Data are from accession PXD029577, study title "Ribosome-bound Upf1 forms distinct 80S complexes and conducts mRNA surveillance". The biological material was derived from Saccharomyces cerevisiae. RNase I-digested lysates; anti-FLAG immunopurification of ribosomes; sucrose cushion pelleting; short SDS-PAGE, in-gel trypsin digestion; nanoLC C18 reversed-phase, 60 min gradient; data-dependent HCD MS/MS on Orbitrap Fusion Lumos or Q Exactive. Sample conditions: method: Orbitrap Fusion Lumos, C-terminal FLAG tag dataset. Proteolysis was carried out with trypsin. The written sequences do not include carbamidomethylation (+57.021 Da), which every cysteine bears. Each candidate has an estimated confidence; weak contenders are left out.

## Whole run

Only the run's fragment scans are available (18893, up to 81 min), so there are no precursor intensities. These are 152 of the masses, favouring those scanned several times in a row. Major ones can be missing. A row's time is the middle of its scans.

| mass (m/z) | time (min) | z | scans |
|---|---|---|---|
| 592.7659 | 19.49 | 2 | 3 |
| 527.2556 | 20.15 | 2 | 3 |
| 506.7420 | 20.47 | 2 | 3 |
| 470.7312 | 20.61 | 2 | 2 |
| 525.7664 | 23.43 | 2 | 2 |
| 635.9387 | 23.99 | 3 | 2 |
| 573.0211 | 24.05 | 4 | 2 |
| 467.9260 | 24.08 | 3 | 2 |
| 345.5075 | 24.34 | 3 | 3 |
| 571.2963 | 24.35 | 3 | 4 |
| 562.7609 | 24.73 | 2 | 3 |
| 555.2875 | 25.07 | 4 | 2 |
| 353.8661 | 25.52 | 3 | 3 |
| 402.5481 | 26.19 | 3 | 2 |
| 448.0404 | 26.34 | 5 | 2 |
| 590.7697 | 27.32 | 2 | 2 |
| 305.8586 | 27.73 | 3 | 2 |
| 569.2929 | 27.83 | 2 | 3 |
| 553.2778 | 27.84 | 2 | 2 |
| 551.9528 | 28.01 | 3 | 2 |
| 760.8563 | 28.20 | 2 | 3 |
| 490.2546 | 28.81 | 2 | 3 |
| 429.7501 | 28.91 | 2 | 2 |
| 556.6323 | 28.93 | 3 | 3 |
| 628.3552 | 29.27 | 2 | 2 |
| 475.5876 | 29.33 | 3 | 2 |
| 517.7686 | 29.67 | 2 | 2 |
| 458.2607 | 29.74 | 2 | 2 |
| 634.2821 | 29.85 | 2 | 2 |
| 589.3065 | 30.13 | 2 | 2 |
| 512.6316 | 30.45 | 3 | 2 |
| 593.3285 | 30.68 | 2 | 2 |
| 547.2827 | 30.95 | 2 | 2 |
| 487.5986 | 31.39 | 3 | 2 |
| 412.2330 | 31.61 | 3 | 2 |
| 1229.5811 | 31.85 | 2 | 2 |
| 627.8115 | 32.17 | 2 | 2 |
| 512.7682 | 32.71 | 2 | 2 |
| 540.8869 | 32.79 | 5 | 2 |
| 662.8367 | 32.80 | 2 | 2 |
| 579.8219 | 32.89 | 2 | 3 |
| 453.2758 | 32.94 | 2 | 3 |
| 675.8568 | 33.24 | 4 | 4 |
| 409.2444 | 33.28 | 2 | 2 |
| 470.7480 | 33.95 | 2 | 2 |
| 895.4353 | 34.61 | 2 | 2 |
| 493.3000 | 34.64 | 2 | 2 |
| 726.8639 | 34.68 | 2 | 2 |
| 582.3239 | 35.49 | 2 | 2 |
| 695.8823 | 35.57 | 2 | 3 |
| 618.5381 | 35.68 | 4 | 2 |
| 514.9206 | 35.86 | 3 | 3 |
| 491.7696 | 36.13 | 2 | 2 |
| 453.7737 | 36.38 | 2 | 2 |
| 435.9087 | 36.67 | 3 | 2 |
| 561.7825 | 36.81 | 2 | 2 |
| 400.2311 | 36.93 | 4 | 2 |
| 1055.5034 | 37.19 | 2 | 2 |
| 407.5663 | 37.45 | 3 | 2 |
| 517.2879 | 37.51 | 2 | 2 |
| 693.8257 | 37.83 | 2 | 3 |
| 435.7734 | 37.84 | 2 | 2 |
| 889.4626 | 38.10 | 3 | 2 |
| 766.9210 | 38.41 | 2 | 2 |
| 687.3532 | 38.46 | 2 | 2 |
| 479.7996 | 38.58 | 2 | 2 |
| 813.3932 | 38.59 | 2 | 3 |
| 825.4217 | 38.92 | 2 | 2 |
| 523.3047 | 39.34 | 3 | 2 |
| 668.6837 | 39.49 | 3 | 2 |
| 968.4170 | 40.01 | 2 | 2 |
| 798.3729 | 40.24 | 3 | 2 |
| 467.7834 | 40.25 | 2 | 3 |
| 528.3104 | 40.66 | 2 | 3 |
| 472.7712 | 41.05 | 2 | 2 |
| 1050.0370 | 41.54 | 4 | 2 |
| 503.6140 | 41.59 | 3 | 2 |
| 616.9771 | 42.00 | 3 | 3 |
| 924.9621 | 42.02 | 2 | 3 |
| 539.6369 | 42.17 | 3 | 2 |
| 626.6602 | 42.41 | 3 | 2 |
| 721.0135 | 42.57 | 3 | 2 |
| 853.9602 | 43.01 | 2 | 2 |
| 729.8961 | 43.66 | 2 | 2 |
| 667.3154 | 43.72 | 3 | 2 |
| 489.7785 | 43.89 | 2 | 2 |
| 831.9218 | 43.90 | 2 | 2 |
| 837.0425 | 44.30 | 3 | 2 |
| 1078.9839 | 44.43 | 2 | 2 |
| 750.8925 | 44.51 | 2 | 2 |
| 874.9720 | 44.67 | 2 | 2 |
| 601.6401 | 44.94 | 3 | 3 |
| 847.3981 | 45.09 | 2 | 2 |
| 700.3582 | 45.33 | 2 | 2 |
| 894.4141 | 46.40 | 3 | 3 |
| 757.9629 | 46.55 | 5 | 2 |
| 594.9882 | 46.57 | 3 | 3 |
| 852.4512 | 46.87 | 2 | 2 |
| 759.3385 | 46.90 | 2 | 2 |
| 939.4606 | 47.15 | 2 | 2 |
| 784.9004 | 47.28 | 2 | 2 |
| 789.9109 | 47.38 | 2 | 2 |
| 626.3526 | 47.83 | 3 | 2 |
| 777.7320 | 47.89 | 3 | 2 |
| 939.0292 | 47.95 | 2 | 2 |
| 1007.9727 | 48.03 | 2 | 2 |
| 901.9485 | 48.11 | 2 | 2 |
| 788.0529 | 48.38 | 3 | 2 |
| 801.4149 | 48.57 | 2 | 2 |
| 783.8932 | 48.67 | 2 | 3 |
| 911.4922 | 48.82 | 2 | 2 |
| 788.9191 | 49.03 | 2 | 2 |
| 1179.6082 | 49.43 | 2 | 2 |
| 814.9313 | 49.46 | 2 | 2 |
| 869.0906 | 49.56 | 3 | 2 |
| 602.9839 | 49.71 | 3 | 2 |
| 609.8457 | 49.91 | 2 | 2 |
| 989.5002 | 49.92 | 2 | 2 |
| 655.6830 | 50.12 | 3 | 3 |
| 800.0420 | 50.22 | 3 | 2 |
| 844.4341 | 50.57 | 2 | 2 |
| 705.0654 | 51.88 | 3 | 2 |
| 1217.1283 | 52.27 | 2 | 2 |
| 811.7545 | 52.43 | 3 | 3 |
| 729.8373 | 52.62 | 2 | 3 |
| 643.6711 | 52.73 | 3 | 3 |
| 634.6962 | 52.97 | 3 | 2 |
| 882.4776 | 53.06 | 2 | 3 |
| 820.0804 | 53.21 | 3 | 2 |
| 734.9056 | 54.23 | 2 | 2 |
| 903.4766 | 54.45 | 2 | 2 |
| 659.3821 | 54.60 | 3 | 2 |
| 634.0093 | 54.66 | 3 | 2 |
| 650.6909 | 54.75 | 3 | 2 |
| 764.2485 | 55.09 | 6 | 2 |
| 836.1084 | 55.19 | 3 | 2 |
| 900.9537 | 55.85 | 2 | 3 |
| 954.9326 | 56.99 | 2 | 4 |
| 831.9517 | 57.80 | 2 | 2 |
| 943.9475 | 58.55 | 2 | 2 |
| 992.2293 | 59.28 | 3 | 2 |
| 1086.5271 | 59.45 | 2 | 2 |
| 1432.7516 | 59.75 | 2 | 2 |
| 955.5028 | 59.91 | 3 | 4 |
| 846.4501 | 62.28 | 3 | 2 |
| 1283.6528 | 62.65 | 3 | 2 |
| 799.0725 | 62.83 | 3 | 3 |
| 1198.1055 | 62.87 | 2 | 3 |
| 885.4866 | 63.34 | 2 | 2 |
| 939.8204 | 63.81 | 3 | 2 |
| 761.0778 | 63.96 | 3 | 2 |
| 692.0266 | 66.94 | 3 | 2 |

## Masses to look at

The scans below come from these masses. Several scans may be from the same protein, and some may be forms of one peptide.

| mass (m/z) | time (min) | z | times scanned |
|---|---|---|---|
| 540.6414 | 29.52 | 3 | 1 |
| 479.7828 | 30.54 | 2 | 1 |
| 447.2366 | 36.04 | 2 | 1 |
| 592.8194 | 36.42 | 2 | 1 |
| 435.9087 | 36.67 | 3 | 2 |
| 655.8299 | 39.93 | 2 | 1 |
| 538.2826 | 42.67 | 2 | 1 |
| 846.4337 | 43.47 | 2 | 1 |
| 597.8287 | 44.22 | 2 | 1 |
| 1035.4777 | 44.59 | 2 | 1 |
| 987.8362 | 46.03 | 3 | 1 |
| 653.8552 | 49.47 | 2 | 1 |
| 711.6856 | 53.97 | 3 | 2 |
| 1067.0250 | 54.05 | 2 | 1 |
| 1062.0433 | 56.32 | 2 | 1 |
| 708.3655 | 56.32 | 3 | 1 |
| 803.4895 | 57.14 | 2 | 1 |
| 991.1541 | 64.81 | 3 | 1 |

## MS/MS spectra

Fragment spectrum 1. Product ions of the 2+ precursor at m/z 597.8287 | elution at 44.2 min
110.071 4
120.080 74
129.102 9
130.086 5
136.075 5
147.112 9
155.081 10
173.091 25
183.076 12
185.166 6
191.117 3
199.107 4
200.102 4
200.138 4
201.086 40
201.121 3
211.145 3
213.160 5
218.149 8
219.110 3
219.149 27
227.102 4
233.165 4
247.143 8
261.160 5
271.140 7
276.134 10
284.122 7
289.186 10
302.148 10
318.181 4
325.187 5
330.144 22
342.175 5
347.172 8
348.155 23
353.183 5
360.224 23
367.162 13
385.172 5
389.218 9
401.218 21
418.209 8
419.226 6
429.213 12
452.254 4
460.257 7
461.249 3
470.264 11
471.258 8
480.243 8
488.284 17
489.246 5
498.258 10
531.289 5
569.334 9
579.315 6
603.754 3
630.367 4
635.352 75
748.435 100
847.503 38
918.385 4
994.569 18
Top candidate: EAFVLFQAAAK [firm]
From: Chitin synthase regulator SKT5 (SKT5, P34226)
Fragment assignments:
110.071 4 none
120.080 74 F immonium
129.102 9 y1-H2O+
130.086 5 y1-NH3+
136.075 5 none
147.112 9 y1+
155.081 10 none
173.091 25 a2+
183.076 12 b2-H2O+
185.166 6 internal-VL-CO
191.117 3 none
199.107 4 none
200.102 4 internal-QA
200.138 4 y2-H2O+
201.086 40 b2+
201.121 3 y2-NH3+
211.145 3 none
213.160 5 internal-VL
218.149 8 y2+
219.110 3 none
219.149 27 internal-FV-CO
227.102 4 none
233.165 4 internal-LF-CO
247.143 8 internal-FV
261.160 5 internal-LF
271.140 7 internal-QAA
276.134 10 internal-FQ
284.122 7 none
289.186 10 y3+
302.148 10 none
318.181 4 y6++
325.187 5 none
330.144 22 b3-H2O+
342.175 5 internal-QAAA
347.172 8 internal-FQA
348.155 23 b3+
353.183 5 none
360.224 23 y4+
367.162 13 none
385.172 5 none
389.218 9 internal-LFQ
401.218 21 none
418.209 8 internal-FQAA
419.226 6 none
429.213 12 b4-H2O+
452.254 4 none
460.257 7 internal-LFQA
461.249 3 none
470.264 11 none
471.258 8 y5-NH3+
480.243 8 none
488.284 17 y5+
489.246 5 none
498.258 10 none
531.289 5 none
569.334 9 none
579.315 6 none
603.754 3 none
630.367 4 none
635.352 75 y6+
748.435 100 y7+
847.503 38 y8+
918.385 4 none
994.569 18 y9+

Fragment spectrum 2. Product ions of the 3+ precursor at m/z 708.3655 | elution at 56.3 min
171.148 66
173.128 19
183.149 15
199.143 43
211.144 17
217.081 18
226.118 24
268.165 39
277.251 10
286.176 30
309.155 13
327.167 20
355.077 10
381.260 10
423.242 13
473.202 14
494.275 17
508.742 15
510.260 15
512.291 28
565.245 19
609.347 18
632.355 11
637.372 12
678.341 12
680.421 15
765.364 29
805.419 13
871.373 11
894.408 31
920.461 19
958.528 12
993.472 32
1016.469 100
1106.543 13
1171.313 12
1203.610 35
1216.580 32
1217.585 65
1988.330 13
Top candidate: TDLYSINIPLVESLSDDTK [good]
From: Probable tubulin--tyrosine ligase PBY1 (PBY1, P38254)
Fragment assignments:
171.148 66 none
173.128 19 none
183.149 15 none
199.143 43 none
211.144 17 none
217.081 18 b2+
226.118 24 none
268.165 39 none
277.251 10 none
286.176 30 none
309.155 13 none
327.167 20 none
355.077 10 none
381.260 10 none
423.242 13 none
473.202 14 none
494.275 17 none
508.742 15 none
510.260 15 none
512.291 28 none
565.245 19 y5+
609.347 18 none
632.355 11 none
637.372 12 none
678.341 12 y6+
680.421 15 none
765.364 29 y7+
805.419 13 none
871.373 11 none
894.408 31 y8+
920.461 19 b8+
958.528 12 none
993.472 32 y9+
1016.469 100 none
1106.543 13 y10+
1171.313 12 none
1203.610 35 y11+
1216.580 32 none
1217.585 65 none
1988.330 13 none

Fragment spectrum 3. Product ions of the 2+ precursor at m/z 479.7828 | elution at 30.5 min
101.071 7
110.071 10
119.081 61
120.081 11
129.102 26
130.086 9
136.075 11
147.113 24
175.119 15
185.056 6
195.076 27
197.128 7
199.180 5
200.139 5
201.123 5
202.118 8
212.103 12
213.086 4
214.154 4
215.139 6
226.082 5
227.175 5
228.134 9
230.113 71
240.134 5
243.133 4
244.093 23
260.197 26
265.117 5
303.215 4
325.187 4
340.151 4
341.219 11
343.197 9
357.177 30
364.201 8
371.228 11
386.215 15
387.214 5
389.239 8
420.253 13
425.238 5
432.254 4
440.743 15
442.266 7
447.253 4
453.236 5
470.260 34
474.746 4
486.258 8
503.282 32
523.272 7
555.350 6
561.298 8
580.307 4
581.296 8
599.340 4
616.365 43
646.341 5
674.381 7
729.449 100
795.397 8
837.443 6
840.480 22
Top candidate: TQLLNEIK [firm]
From: Protein KRI1 (KRI1, P42846)
Fragment assignments:
101.071 7 Q immonium
110.071 10 none
119.081 61 none
120.081 11 none
129.102 26 y1-H2O+
130.086 9 y1-NH3+
136.075 11 none
147.113 24 y1+
175.119 15 none
185.056 6 none
195.076 27 none
197.128 7 none
199.180 5 internal-LL-CO
200.139 5 internal-LN-CO
201.123 5 none
202.118 8 a2+
212.103 12 b2-H2O+
213.086 4 b2-NH3+
214.154 4 none
215.139 6 internal-EI-CO
226.082 5 internal-NE-H2O
227.175 5 internal-LL
228.134 9 internal-LN
230.113 71 b2+
240.134 5 none
243.133 4 internal-EI
244.093 23 internal-NE
260.197 26 y2+
265.117 5 none
303.215 4 none
325.187 4 b3-H2O+
340.151 4 none
341.219 11 internal-LLN
343.197 9 b3+
357.177 30 internal-LNE
364.201 8 none
371.228 11 y3-H2O+
386.215 15 none
387.214 5 none
389.239 8 y3+
420.253 13 y7-H2O++
425.238 5 none
432.254 4 none
440.743 15 none
442.266 7 none
447.253 4 none
453.236 5 none
470.260 34 internal-LLNE
474.746 4 none
486.258 8 y4-NH3+
503.282 32 y4+
523.272 7 none
555.350 6 none
561.298 8 none
580.307 4 none
581.296 8 none
599.340 4 y5-NH3+
616.365 43 y5+
646.341 5 none
674.381 7 none
729.449 100 y6+
795.397 8 none
837.443 6 none
840.480 22 y7-NH3+
Looks chimeric with: DDQLEYLEEKR [z=3] - y1+ (175.12); y2+ (303.22); y3+ (432.25); y4+ (561.30); y5+ (674.38); y6+ (837.44)

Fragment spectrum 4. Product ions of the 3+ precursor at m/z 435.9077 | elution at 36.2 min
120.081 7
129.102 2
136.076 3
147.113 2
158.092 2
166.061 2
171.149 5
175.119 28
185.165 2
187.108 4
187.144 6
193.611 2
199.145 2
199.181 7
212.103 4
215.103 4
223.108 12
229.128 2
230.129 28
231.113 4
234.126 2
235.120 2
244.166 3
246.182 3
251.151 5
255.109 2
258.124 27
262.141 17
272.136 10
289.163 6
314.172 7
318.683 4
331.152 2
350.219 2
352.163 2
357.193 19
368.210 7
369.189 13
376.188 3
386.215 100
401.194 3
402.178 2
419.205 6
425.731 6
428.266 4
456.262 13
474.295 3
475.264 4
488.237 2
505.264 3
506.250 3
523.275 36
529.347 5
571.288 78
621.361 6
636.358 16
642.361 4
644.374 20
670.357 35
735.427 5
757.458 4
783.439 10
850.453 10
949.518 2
Top candidate: no confident match

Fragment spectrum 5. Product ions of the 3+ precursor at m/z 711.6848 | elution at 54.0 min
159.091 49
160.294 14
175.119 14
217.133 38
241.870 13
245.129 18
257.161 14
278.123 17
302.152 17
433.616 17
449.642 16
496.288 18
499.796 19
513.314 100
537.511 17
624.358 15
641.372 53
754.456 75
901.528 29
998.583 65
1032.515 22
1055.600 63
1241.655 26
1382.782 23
Top candidate: VDAEDNTFWGPFIQPQIR [good]
From: Probable tubulin--tyrosine ligase PBY1 (PBY1, P38254)
Fragment assignments:
159.091 49 W immonium
160.294 14 none
175.119 14 y1+
217.133 38 internal-PF-CO
241.870 13 none
245.129 18 internal-PF
257.161 14 y4++
278.123 17 none
302.152 17 internal-GPF
433.616 17 none
449.642 16 none
496.288 18 y4-NH3+
499.796 19 y8++
513.314 100 y4+
537.511 17 none
624.358 15 none
641.372 53 y5+
754.456 75 y6+
901.528 29 y7+
998.583 65 y8+
1032.515 22 none
1055.600 63 y9+
1241.655 26 none
1382.782 23 none

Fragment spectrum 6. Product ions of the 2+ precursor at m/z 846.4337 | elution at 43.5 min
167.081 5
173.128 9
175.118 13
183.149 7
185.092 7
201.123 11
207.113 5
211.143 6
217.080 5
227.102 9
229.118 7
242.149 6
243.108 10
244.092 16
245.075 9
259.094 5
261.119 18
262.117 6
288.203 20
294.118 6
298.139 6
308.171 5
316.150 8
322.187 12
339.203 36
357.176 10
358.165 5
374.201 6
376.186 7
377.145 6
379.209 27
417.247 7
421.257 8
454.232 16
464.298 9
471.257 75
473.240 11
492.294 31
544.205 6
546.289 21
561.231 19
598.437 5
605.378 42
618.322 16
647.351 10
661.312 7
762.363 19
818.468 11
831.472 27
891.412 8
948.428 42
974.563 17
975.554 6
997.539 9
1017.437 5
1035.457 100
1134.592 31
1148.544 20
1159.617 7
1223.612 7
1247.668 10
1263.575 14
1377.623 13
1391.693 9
Top candidate: SLDELCGVQLTSTLR [good]
From: Uncharacterized protein YML119W (YML119W, Q03208)
Fragment assignments:
167.081 5 none
173.128 9 a2+
175.118 13 y1+
183.149 7 none
185.092 7 none
201.123 11 b2+
207.113 5 none
211.143 6 none
217.080 5 none
227.102 9 none
229.118 7 none
242.149 6 none
243.108 10 none
244.092 16 none
245.075 9 none
259.094 5 none
261.119 18 none
262.117 6 none
288.203 20 y2+
294.118 6 none
298.139 6 b3-H2O+
308.171 5 none
316.150 8 b3+
322.187 12 none
339.203 36 none
357.176 10 none
358.165 5 none
374.201 6 none
376.186 7 none
377.145 6 none
379.209 27 none
417.247 7 none
421.257 8 none
454.232 16 none
464.298 9 none
471.257 75 none
473.240 11 none
492.294 31 none
544.205 6 none
546.289 21 none
561.231 19 none
598.437 5 none
605.378 42 none
618.322 16 none
647.351 10 none
661.312 7 none
762.363 19 none
818.468 11 y7+
831.472 27 none
891.412 8 none
948.428 42 none
974.563 17 y9+
975.554 6 none
997.539 9 none
1017.437 5 none
1035.457 100 none
1134.592 31 y10+
1148.544 20 none
1159.617 7 none
1223.612 7 none
1247.668 10 y11+
1263.575 14 none
1377.623 13 none
1391.693 9 none

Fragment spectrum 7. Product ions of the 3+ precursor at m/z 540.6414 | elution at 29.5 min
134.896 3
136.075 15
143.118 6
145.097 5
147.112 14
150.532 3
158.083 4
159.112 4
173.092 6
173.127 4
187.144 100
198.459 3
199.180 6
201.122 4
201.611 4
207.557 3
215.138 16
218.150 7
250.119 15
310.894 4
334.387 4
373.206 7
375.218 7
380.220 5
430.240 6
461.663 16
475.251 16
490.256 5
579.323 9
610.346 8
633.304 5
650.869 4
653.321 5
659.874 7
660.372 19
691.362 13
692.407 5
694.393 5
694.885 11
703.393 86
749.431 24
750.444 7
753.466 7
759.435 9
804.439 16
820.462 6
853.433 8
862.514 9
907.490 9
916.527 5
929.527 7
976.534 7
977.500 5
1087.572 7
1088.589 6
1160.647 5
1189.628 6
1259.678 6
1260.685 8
Top candidate: TLSVSRPIIYGNTAK [firm]
From: Protein AF-9 homolog (YAF9, P53930)
Fragment assignments:
134.896 3 none
136.075 15 Y immonium
143.118 6 none
145.097 5 internal-TA-CO
147.112 14 y1+
150.532 3 none
158.083 4 none
159.112 4 none
173.092 6 internal-TA
173.127 4 none
187.144 100 a2+
198.459 3 none
199.180 6 none
201.122 4 y2-NH3+
201.611 4 none
207.557 3 none
215.138 16 b2+
218.150 7 y2+
250.119 15 none
310.894 4 none
334.387 4 none
373.206 7 none
375.218 7 none
380.220 5 none
430.240 6 internal-SVSR
461.663 16 none
475.251 16 none
490.256 5 y5+
579.323 9 none
610.346 8 y11++
633.304 5 none
650.869 4 y12-H2O++
653.321 5 y6+
659.874 7 y12++
660.372 19 none
691.362 13 none
692.407 5 none
694.393 5 y13-H2O++
694.885 11 y13-NH3++
703.393 86 y13++
749.431 24 none
750.444 7 none
753.466 7 none
759.435 9 none
804.439 16 none
820.462 6 none
853.433 8 none
862.514 9 none
907.490 9 none
916.527 5 none
929.527 7 none
976.534 7 y9+
977.500 5 none
1087.572 7 none
1088.589 6 none
1160.647 5 none
1189.628 6 none
1259.678 6 none
1260.685 8 none

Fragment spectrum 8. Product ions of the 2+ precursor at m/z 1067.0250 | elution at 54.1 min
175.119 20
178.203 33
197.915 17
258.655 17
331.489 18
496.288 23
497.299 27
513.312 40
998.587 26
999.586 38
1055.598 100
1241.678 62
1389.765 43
Same neutral mass as scan 5, at another charge and at about the same time. Recurring here: scan 5's y1+, y4+, y8+ and y9+.
Top candidate: VDAEDNTFWGPFIQPQIR [good]
From: Probable tubulin--tyrosine ligase PBY1 (PBY1, P38254)
Fragment assignments:
175.119 20 y1+
178.203 33 none
197.915 17 none
258.655 17 none
331.489 18 none
496.288 23 y4-NH3+
497.299 27 none
513.312 40 y4+
998.587 26 y8+
999.586 38 none
1055.598 100 y9+
1241.678 62 y10+
1389.765 43 none

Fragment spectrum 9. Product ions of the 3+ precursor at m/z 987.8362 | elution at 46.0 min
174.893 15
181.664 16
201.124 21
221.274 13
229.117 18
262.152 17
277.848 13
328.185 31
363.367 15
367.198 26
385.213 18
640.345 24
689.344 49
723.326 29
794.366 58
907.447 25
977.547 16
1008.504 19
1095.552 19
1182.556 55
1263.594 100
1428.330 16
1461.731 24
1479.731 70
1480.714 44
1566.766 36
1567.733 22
Top candidate: VIDLTDSVPASPSLSPSLSSTIASSSAESR [good]
From: Helicase SEN1 (SEN1, Q00416)
Fragment assignments:
174.893 15 none
181.664 16 none
201.124 21 internal-SL
221.274 13 none
229.117 18 internal-ID
262.152 17 y2+
277.848 13 none
328.185 31 b3+
363.367 15 none
367.198 26 none
385.213 18 none
640.345 24 none
689.344 49 none
723.326 29 y7+
794.366 58 y8+
907.447 25 y9+
977.547 16 none
1008.504 19 y10+
1095.552 19 none
1182.556 55 y12+
1263.594 100 none
1428.330 16 none
1461.731 24 y15-H2O+
1479.731 70 y15+
1480.714 44 none
1566.766 36 y16+
1567.733 22 none

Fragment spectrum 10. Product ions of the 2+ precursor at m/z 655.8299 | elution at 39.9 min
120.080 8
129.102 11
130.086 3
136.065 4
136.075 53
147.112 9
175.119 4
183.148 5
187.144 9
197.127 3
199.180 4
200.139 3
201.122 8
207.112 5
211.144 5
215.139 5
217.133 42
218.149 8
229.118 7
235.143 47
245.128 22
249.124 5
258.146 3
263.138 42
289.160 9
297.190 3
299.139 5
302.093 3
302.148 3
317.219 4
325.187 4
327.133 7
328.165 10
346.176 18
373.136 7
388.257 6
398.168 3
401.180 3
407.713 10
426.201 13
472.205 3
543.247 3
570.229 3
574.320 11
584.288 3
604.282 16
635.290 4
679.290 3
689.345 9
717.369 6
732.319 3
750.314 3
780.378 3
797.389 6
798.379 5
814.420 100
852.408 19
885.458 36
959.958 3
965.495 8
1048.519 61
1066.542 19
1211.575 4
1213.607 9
Top candidate: VYYAPIWENR [firm]
From: Probable tubulin--tyrosine ligase PBY1 (PBY1, P38254)
Fragment assignments:
120.080 8 none
129.102 11 none
130.086 3 none
136.065 4 none
136.075 53 Y immonium
147.112 9 none
175.119 4 y1+
183.148 5 internal-PI-CO
187.144 9 none
197.127 3 none
199.180 4 none
200.139 3 none
201.122 8 none
207.112 5 none
211.144 5 internal-PI
215.139 5 none
217.133 42 none
218.149 8 none
229.118 7 none
235.143 47 a2+
245.128 22 b2-H2O+
249.124 5 none
258.146 3 none
263.138 42 b2+
289.160 9 y2+
297.190 3 none
299.139 5 internal-YY-CO
302.093 3 none
302.148 3 none
317.219 4 none
325.187 4 none
327.133 7 internal-YY
328.165 10 none
346.176 18 none
373.136 7 none
388.257 6 none
398.168 3 internal-YYA
401.180 3 y3-NH3+
407.713 10 y6++
426.201 13 b3+
472.205 3 none
543.247 3 none
570.229 3 none
574.320 11 none
584.288 3 none
604.282 16 y4+
635.290 4 none
679.290 3 none
689.345 9 none
717.369 6 y5+
732.319 3 none
750.314 3 none
780.378 3 none
797.389 6 y6-NH3+
798.379 5 none
814.420 100 y6+
852.408 19 none
885.458 36 y7+
959.958 3 none
965.495 8 none
1048.519 61 y8+
1066.542 19 none
1211.575 4 y9+
1213.607 9 none

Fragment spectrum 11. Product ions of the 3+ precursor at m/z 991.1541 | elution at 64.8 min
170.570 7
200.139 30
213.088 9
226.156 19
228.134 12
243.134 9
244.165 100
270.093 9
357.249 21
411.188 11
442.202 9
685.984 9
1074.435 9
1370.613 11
Top candidate: NLPDPTVNEENFLEEFVNQQAWIPK [tentative]
From: Protein KRI1 (KRI1, P42846), if the peptide is right
Fragment assignments:
170.570 7 none
200.139 30 a2+
213.088 9 internal-PD
226.156 19 y2-H2O+
228.134 12 b2+
243.134 9 internal-LE
244.165 100 y2+
270.093 9 none
357.249 21 y3+
411.188 11 internal-PDPT
442.202 9 internal-NQQA
685.984 9 none
1074.435 9 none
1370.613 11 b12+

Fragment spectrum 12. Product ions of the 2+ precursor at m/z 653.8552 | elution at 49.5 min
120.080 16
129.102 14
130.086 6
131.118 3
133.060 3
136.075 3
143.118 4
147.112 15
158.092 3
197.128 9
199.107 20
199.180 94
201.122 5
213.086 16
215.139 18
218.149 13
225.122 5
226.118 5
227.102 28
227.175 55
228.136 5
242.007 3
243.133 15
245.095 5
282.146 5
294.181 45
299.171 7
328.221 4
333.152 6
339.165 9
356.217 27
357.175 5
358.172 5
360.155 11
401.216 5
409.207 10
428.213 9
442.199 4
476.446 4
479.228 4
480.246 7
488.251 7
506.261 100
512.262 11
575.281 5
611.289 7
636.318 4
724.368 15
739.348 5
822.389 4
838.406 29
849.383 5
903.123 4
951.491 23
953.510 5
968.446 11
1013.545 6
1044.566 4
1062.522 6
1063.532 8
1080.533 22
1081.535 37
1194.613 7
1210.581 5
Top candidate: LLEINAFPDFK [firm]
From: Probable tubulin--tyrosine ligase PBY1 (PBY1, P38254)
Fragment assignments:
120.080 16 F immonium
129.102 14 y1-H2O+
130.086 6 y1-NH3+
131.118 3 none
133.060 3 none
136.075 3 none
143.118 4 none
147.112 15 y1+
158.092 3 none
197.128 9 none
199.107 20 none
199.180 94 a2+
201.122 5 none
213.086 16 internal-PD
215.139 18 internal-LE-CO
218.149 13 none
225.122 5 internal-LE-H2O
226.118 5 none
227.102 28 none
227.175 55 b2+
228.136 5 internal-IN
242.007 3 none
243.133 15 internal-LE
245.095 5 none
282.146 5 none
294.181 45 y2+
299.171 7 internal-INA
328.221 4 a3+
333.152 6 internal-NAF
339.165 9 internal-EIN-H2O
356.217 27 b3+
357.175 5 internal-EIN
358.172 5 none
360.155 11 internal-FPD
401.216 5 none
409.207 10 y3+
428.213 9 internal-EINA
442.199 4 none
476.446 4 none
479.228 4 none
480.246 7 none
488.251 7 y4-H2O+
506.261 100 y4+
512.262 11 none
575.281 5 none
611.289 7 none
636.318 4 none
724.368 15 y6+
739.348 5 none
822.389 4 none
838.406 29 y7+
849.383 5 none
903.123 4 none
951.491 23 y8+
953.510 5 none
968.446 11 none
1013.545 6 none
1044.566 4 none
1062.522 6 y9-H2O+
1063.532 8 none
1080.533 22 y9+
1081.535 37 none
1194.613 7 none
1210.581 5 none

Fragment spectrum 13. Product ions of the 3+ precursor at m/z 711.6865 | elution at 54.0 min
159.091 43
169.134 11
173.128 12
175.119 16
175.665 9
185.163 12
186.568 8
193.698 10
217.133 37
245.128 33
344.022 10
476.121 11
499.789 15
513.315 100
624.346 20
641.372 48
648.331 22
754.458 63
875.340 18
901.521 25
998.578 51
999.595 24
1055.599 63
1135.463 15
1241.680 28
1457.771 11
Same neutral mass as scan 8, in a different charge state and at about the same time. The peaks in common include scan 8's y1+, y4+, y8+, y9+ and y10+.
Top candidate: VDAEDNTFWGPFIQPQIR [good]
From: Probable tubulin--tyrosine ligase PBY1 (PBY1, P38254)
Fragment assignments:
159.091 43 W immonium
169.134 11 none
173.128 12 none
175.119 16 y1+
175.665 9 none
185.163 12 none
186.568 8 none
193.698 10 none
217.133 37 internal-PF-CO
245.128 33 internal-PF
344.022 10 none
476.121 11 none
499.789 15 y8++
513.315 100 y4+
624.346 20 y5-NH3+
641.372 48 y5+
648.331 22 none
754.458 63 y6+
875.340 18 b8-NH3+
901.521 25 y7+
998.578 51 y8+
999.595 24 none
1055.599 63 y9+
1135.463 15 b10+
1241.680 28 y10+
1457.771 11 none

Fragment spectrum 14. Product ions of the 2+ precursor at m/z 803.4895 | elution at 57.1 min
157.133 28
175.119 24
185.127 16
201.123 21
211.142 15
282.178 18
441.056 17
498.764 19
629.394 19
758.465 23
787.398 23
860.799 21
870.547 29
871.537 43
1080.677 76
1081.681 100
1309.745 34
Top candidate: ALLNNPLIQDIIIR [good]
From: Helicase SEN1 (SEN1, Q00416)
Fragment assignments:
157.133 28 a2+
175.119 24 y1+
185.127 16 b2+
201.123 21 none
211.142 15 none
282.178 18 none
441.056 17 none
498.764 19 none
629.394 19 y5+
758.465 23 none
787.398 23 none
860.799 21 none
870.547 29 y7+
871.537 43 none
1080.677 76 y9+
1081.681 100 y9+ 13C
1309.745 34 none

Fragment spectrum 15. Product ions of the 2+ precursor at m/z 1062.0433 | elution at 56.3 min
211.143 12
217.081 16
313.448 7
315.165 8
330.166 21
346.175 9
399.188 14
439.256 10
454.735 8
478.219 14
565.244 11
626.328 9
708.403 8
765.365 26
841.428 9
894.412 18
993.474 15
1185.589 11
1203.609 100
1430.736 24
Same neutral mass as scan 2, in a different charge state and at about the same time. The peaks in common include scan 2's b2+, y5+, y7+, y8+, y9+ and y11+.
Top candidate: TDLYSINIPLVESLSDDTK [firm]
From: Probable tubulin--tyrosine ligase PBY1 (PBY1, P38254)
Fragment assignments:
211.143 12 internal-IP
217.081 16 b2+
313.448 7 none
315.165 8 internal-SIN
330.166 21 b3+
346.175 9 none
399.188 14 none
439.256 10 internal-PLVE
454.735 8 none
478.219 14 y4+
565.244 11 y5+
626.328 9 none
708.403 8 none
765.365 26 y7+
841.428 9 none
894.412 18 y8+
993.474 15 y9+
1185.589 11 y11-H2O+
1203.609 100 y11+
1430.736 24 y13+

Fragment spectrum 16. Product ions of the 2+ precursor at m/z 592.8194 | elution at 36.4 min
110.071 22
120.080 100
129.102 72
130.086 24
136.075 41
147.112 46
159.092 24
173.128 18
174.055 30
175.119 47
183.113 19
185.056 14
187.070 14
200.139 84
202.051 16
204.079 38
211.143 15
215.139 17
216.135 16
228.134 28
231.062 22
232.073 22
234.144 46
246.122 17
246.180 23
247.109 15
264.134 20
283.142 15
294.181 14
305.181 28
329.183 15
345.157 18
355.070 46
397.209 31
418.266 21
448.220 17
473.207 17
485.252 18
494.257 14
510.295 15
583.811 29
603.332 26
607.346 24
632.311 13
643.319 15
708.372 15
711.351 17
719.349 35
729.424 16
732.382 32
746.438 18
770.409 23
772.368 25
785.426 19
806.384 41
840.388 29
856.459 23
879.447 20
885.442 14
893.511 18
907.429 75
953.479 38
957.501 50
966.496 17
Top candidate: NLTAQFIYSK [firm]
From: Probable tubulin--tyrosine ligase PBY1 (PBY1, P38254)
Fragment assignments:
110.071 22 none
120.080 100 F immonium
129.102 72 y1-H2O+
130.086 24 y1-NH3+
136.075 41 Y immonium
147.112 46 y1+
159.092 24 none
173.128 18 none
174.055 30 none
175.119 47 none
183.113 19 none
185.056 14 none
187.070 14 none
200.139 84 a2+
202.051 16 none
204.079 38 none
211.143 15 none
215.139 17 none
216.135 16 y2-H2O+
228.134 28 b2+
231.062 22 none
232.073 22 none
234.144 46 y2+
246.122 17 none
246.180 23 none
247.109 15 none
264.134 20 none
283.142 15 none
294.181 14 none
305.181 28 none
329.183 15 b3+
345.157 18 none
355.070 46 none
397.209 31 y3+
418.266 21 none
448.220 17 internal-TAQF
473.207 17 none
485.252 18 none
494.257 14 none
510.295 15 y4+
583.811 29 parent-H2O++
603.332 26 none
607.346 24 none
632.311 13 none
643.319 15 none
708.372 15 none
711.351 17 none
719.349 35 none
729.424 16 none
732.382 32 none
746.438 18 none
770.409 23 b7-H2O+
772.368 25 none
785.426 19 y6+
806.384 41 none
840.388 29 none
856.459 23 y7+
879.447 20 none
885.442 14 none
893.511 18 none
907.429 75 none
953.479 38 none
957.501 50 y8+
966.496 17 none

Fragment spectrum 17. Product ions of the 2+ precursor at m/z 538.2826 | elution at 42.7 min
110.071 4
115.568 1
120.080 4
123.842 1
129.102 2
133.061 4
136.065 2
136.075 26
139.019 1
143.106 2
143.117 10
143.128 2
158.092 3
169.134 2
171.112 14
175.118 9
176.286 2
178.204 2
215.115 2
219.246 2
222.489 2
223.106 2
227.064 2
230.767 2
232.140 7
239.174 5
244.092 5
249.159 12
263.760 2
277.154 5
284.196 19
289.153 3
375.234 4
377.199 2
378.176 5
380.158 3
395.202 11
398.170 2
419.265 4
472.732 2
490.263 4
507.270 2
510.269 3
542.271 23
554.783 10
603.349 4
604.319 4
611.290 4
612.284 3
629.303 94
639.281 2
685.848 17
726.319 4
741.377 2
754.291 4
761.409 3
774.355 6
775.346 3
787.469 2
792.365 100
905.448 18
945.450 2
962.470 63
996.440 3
Top candidate: LGLYSFYGR [firm]
From: Chitin synthase regulator SKT5 (SKT5, P34226)
Fragment assignments:
110.071 4 none
115.568 1 none
120.080 4 F immonium
123.842 1 none
129.102 2 none
133.061 4 none
136.065 2 none
136.075 26 Y immonium
139.019 1 none
143.106 2 none
143.117 10 a2+
143.128 2 none
158.092 3 y1-NH3+
169.134 2 none
171.112 14 b2+
175.118 9 y1+
176.286 2 none
178.204 2 none
215.115 2 y2-NH3+
219.246 2 none
222.489 2 none
223.106 2 none
227.064 2 none
230.767 2 none
232.140 7 y2+
239.174 5 none
244.092 5 none
249.159 12 internal-LY-CO
263.760 2 none
277.154 5 internal-LY
284.196 19 b3+
289.153 3 none
375.234 4 none
377.199 2 none
378.176 5 y3-NH3+
380.158 3 internal-YSF-H2O
395.202 11 y3+
398.170 2 internal-YSF
419.265 4 none
472.732 2 y8-H2O++
490.263 4 none
507.270 2 none
510.269 3 none
542.271 23 y4+
554.783 10 none
603.349 4 none
604.319 4 none
611.290 4 y5-H2O+
612.284 3 none
629.303 94 y5+
639.281 2 none
685.848 17 none
726.319 4 none
741.377 2 none
754.291 4 none
761.409 3 none
774.355 6 y6-H2O+
775.346 3 none
787.469 2 none
792.365 100 y6+
905.448 18 y7+
945.450 2 y8-NH3+
962.470 63 y8+
996.440 3 none

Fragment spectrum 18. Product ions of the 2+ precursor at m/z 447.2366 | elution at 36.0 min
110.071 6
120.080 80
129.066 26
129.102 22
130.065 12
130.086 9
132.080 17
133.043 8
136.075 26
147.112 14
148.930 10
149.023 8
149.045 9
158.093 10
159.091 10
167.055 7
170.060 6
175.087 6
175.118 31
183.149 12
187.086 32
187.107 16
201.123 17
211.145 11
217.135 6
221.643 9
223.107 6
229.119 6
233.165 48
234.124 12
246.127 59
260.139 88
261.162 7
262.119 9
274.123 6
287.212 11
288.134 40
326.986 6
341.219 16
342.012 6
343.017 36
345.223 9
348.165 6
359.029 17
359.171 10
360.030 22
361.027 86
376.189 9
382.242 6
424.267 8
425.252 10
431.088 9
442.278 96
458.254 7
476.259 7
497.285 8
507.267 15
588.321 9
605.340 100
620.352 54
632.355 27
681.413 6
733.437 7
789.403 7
Top candidate: CILNFAR [fair] or TWYPLGR isolated at M+1 [speculative]
More than one peptide fits the precursor and some of the fragments.
From: Helicase SEN1 (SEN1, Q00416), if the peptide is right
Fragment assignments for the leading candidate:
110.071 6 none
120.080 80 F immonium
129.066 26 none
129.102 22 none
130.065 12 none
130.086 9 none
132.080 17 none
133.043 8 a1+
136.075 26 none
147.112 14 none
148.930 10 none
149.023 8 none
149.045 9 none
158.093 10 y1-NH3+
159.091 10 none
167.055 7 none
170.060 6 none
175.087 6 none
175.118 31 y1+
183.149 12 none
187.086 32 none
187.107 16 none
201.123 17 none
211.145 11 none
217.135 6 none
221.643 9 none
223.107 6 none
229.119 6 none
233.165 48 none
234.124 12 none
246.127 59 a2+
260.139 88 none
261.162 7 none
262.119 9 none
274.123 6 b2+
287.212 11 none
288.134 40 none
326.986 6 none
341.219 16 internal-ILN
342.012 6 none
343.017 36 none
345.223 9 none
348.165 6 none
359.029 17 none
359.171 10 none
360.030 22 none
361.027 86 none
376.189 9 none
382.242 6 none
424.267 8 none
425.252 10 none
431.088 9 none
442.278 96 none
458.254 7 none
476.259 7 none
497.285 8 none
507.267 15 y4+
588.321 9 none
605.340 100 none
620.352 54 y5+
632.355 27 none
681.413 6 none
733.437 7 y6+
789.403 7 none

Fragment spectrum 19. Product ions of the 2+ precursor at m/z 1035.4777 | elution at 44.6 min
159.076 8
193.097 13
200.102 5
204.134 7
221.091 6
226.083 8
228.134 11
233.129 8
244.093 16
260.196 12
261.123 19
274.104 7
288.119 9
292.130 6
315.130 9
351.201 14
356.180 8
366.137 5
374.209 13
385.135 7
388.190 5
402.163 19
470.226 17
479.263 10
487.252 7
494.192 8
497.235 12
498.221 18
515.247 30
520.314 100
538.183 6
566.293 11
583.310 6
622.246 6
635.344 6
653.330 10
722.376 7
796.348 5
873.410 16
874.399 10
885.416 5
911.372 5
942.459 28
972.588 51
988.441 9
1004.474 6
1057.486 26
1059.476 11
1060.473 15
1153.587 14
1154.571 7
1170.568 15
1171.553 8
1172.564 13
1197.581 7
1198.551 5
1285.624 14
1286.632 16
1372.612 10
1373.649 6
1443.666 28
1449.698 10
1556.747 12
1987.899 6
Top candidate: GYSDAQYLLADGYSSGAFGK [firm]
From: Chitin synthase regulator SKT5 (SKT5, P34226)
Fragment assignments:
159.076 8 none
193.097 13 a2+
200.102 5 none
204.134 7 y2+
221.091 6 b2+
226.083 8 none
228.134 11 none
233.129 8 none
244.093 16 none
260.196 12 none
261.123 19 none
274.104 7 none
288.119 9 none
292.130 6 none
315.130 9 none
351.201 14 y3+
356.180 8 none
366.137 5 none
374.209 13 none
385.135 7 none
388.190 5 none
402.163 19 none
470.226 17 none
479.263 10 y5+
487.252 7 none
494.192 8 b5+
497.235 12 none
498.221 18 none
515.247 30 none
520.314 100 none
538.183 6 none
566.293 11 y6+
583.310 6 none
622.246 6 b6+
635.344 6 none
653.330 10 y7+
722.376 7 none
796.348 5 none
873.410 16 y9+
874.399 10 none
885.416 5 none
911.372 5 none
942.459 28 none
972.588 51 none
988.441 9 y10+
1004.474 6 none
1057.486 26 none
1059.476 11 y11+
1060.473 15 none
1153.587 14 none
1154.571 7 y12-H2O+
1170.568 15 none
1171.553 8 none
1172.564 13 y12+
1197.581 7 none
1198.551 5 none
1285.624 14 y13+
1286.632 16 y13+ 13C
1372.612 10 none
1373.649 6 none
1443.666 28 none
1449.698 10 none
1556.747 12 none
1987.899 6 none

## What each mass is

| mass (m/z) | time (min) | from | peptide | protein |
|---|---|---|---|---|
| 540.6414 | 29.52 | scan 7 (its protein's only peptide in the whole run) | TLSVSRPIIYGNTAK | YAF9 (rests on one peptide) |
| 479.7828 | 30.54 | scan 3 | TQLLNEIK | KRI1 |
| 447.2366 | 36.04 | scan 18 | CILNFAR (uncertain) | SEN1, if the peptide is right |
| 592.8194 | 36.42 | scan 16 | NLTAQFIYSK | PBY1 |
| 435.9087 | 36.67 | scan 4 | not assigned | - |
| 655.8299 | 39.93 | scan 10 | VYYAPIWENR | PBY1 |
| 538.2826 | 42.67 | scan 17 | LGLYSFYGR | SKT5 |
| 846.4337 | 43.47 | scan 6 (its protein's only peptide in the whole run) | SLDELCGVQLTSTLR | YML119W (rests on one peptide) |
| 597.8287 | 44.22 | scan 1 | EAFVLFQAAAK | SKT5 |
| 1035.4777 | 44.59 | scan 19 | GYSDAQYLLADGYSSGAFGK | SKT5 |
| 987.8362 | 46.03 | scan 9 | VIDLTDSVPASPSLSPSLSSTIASSSAESR | SEN1 |
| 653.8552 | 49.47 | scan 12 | LLEINAFPDFK | PBY1 |
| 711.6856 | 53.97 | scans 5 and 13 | VDAEDNTFWGPFIQPQIR | PBY1 |
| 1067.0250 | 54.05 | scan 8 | VDAEDNTFWGPFIQPQIR | PBY1 |
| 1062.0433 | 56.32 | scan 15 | TDLYSINIPLVESLSDDTK | PBY1 |
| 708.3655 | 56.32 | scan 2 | TDLYSINIPLVESLSDDTK | PBY1 |
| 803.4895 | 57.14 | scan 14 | ALLNNPLIQDIIIR | SEN1 |
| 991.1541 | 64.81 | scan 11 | NLPDPTVNEENFLEEFVNQQAWIPK (uncertain) | KRI1, if the peptide is right |

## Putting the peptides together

- Scans 1, 17 and 19: 3 peptides of Chitin synthase regulator SKT5 (SKT5, P34226). These scans cover residues 269-288, 293-303 and 349-357 of its 696 residues.
- Scans 2, 5, 8, 10, 12, 13, 15 and 16: 5 peptides of Probable tubulin--tyrosine ligase PBY1 (PBY1, P38254). These scans cover residues 57-84, 207-235 and 691-701 of its 753 residues.
- Scans 9 and 14: 2 peptides of Helicase SEN1 (SEN1, Q00416). These scans cover residues 511-524 and 939-968 of its 2231 residues. Scan 18 may belong here too.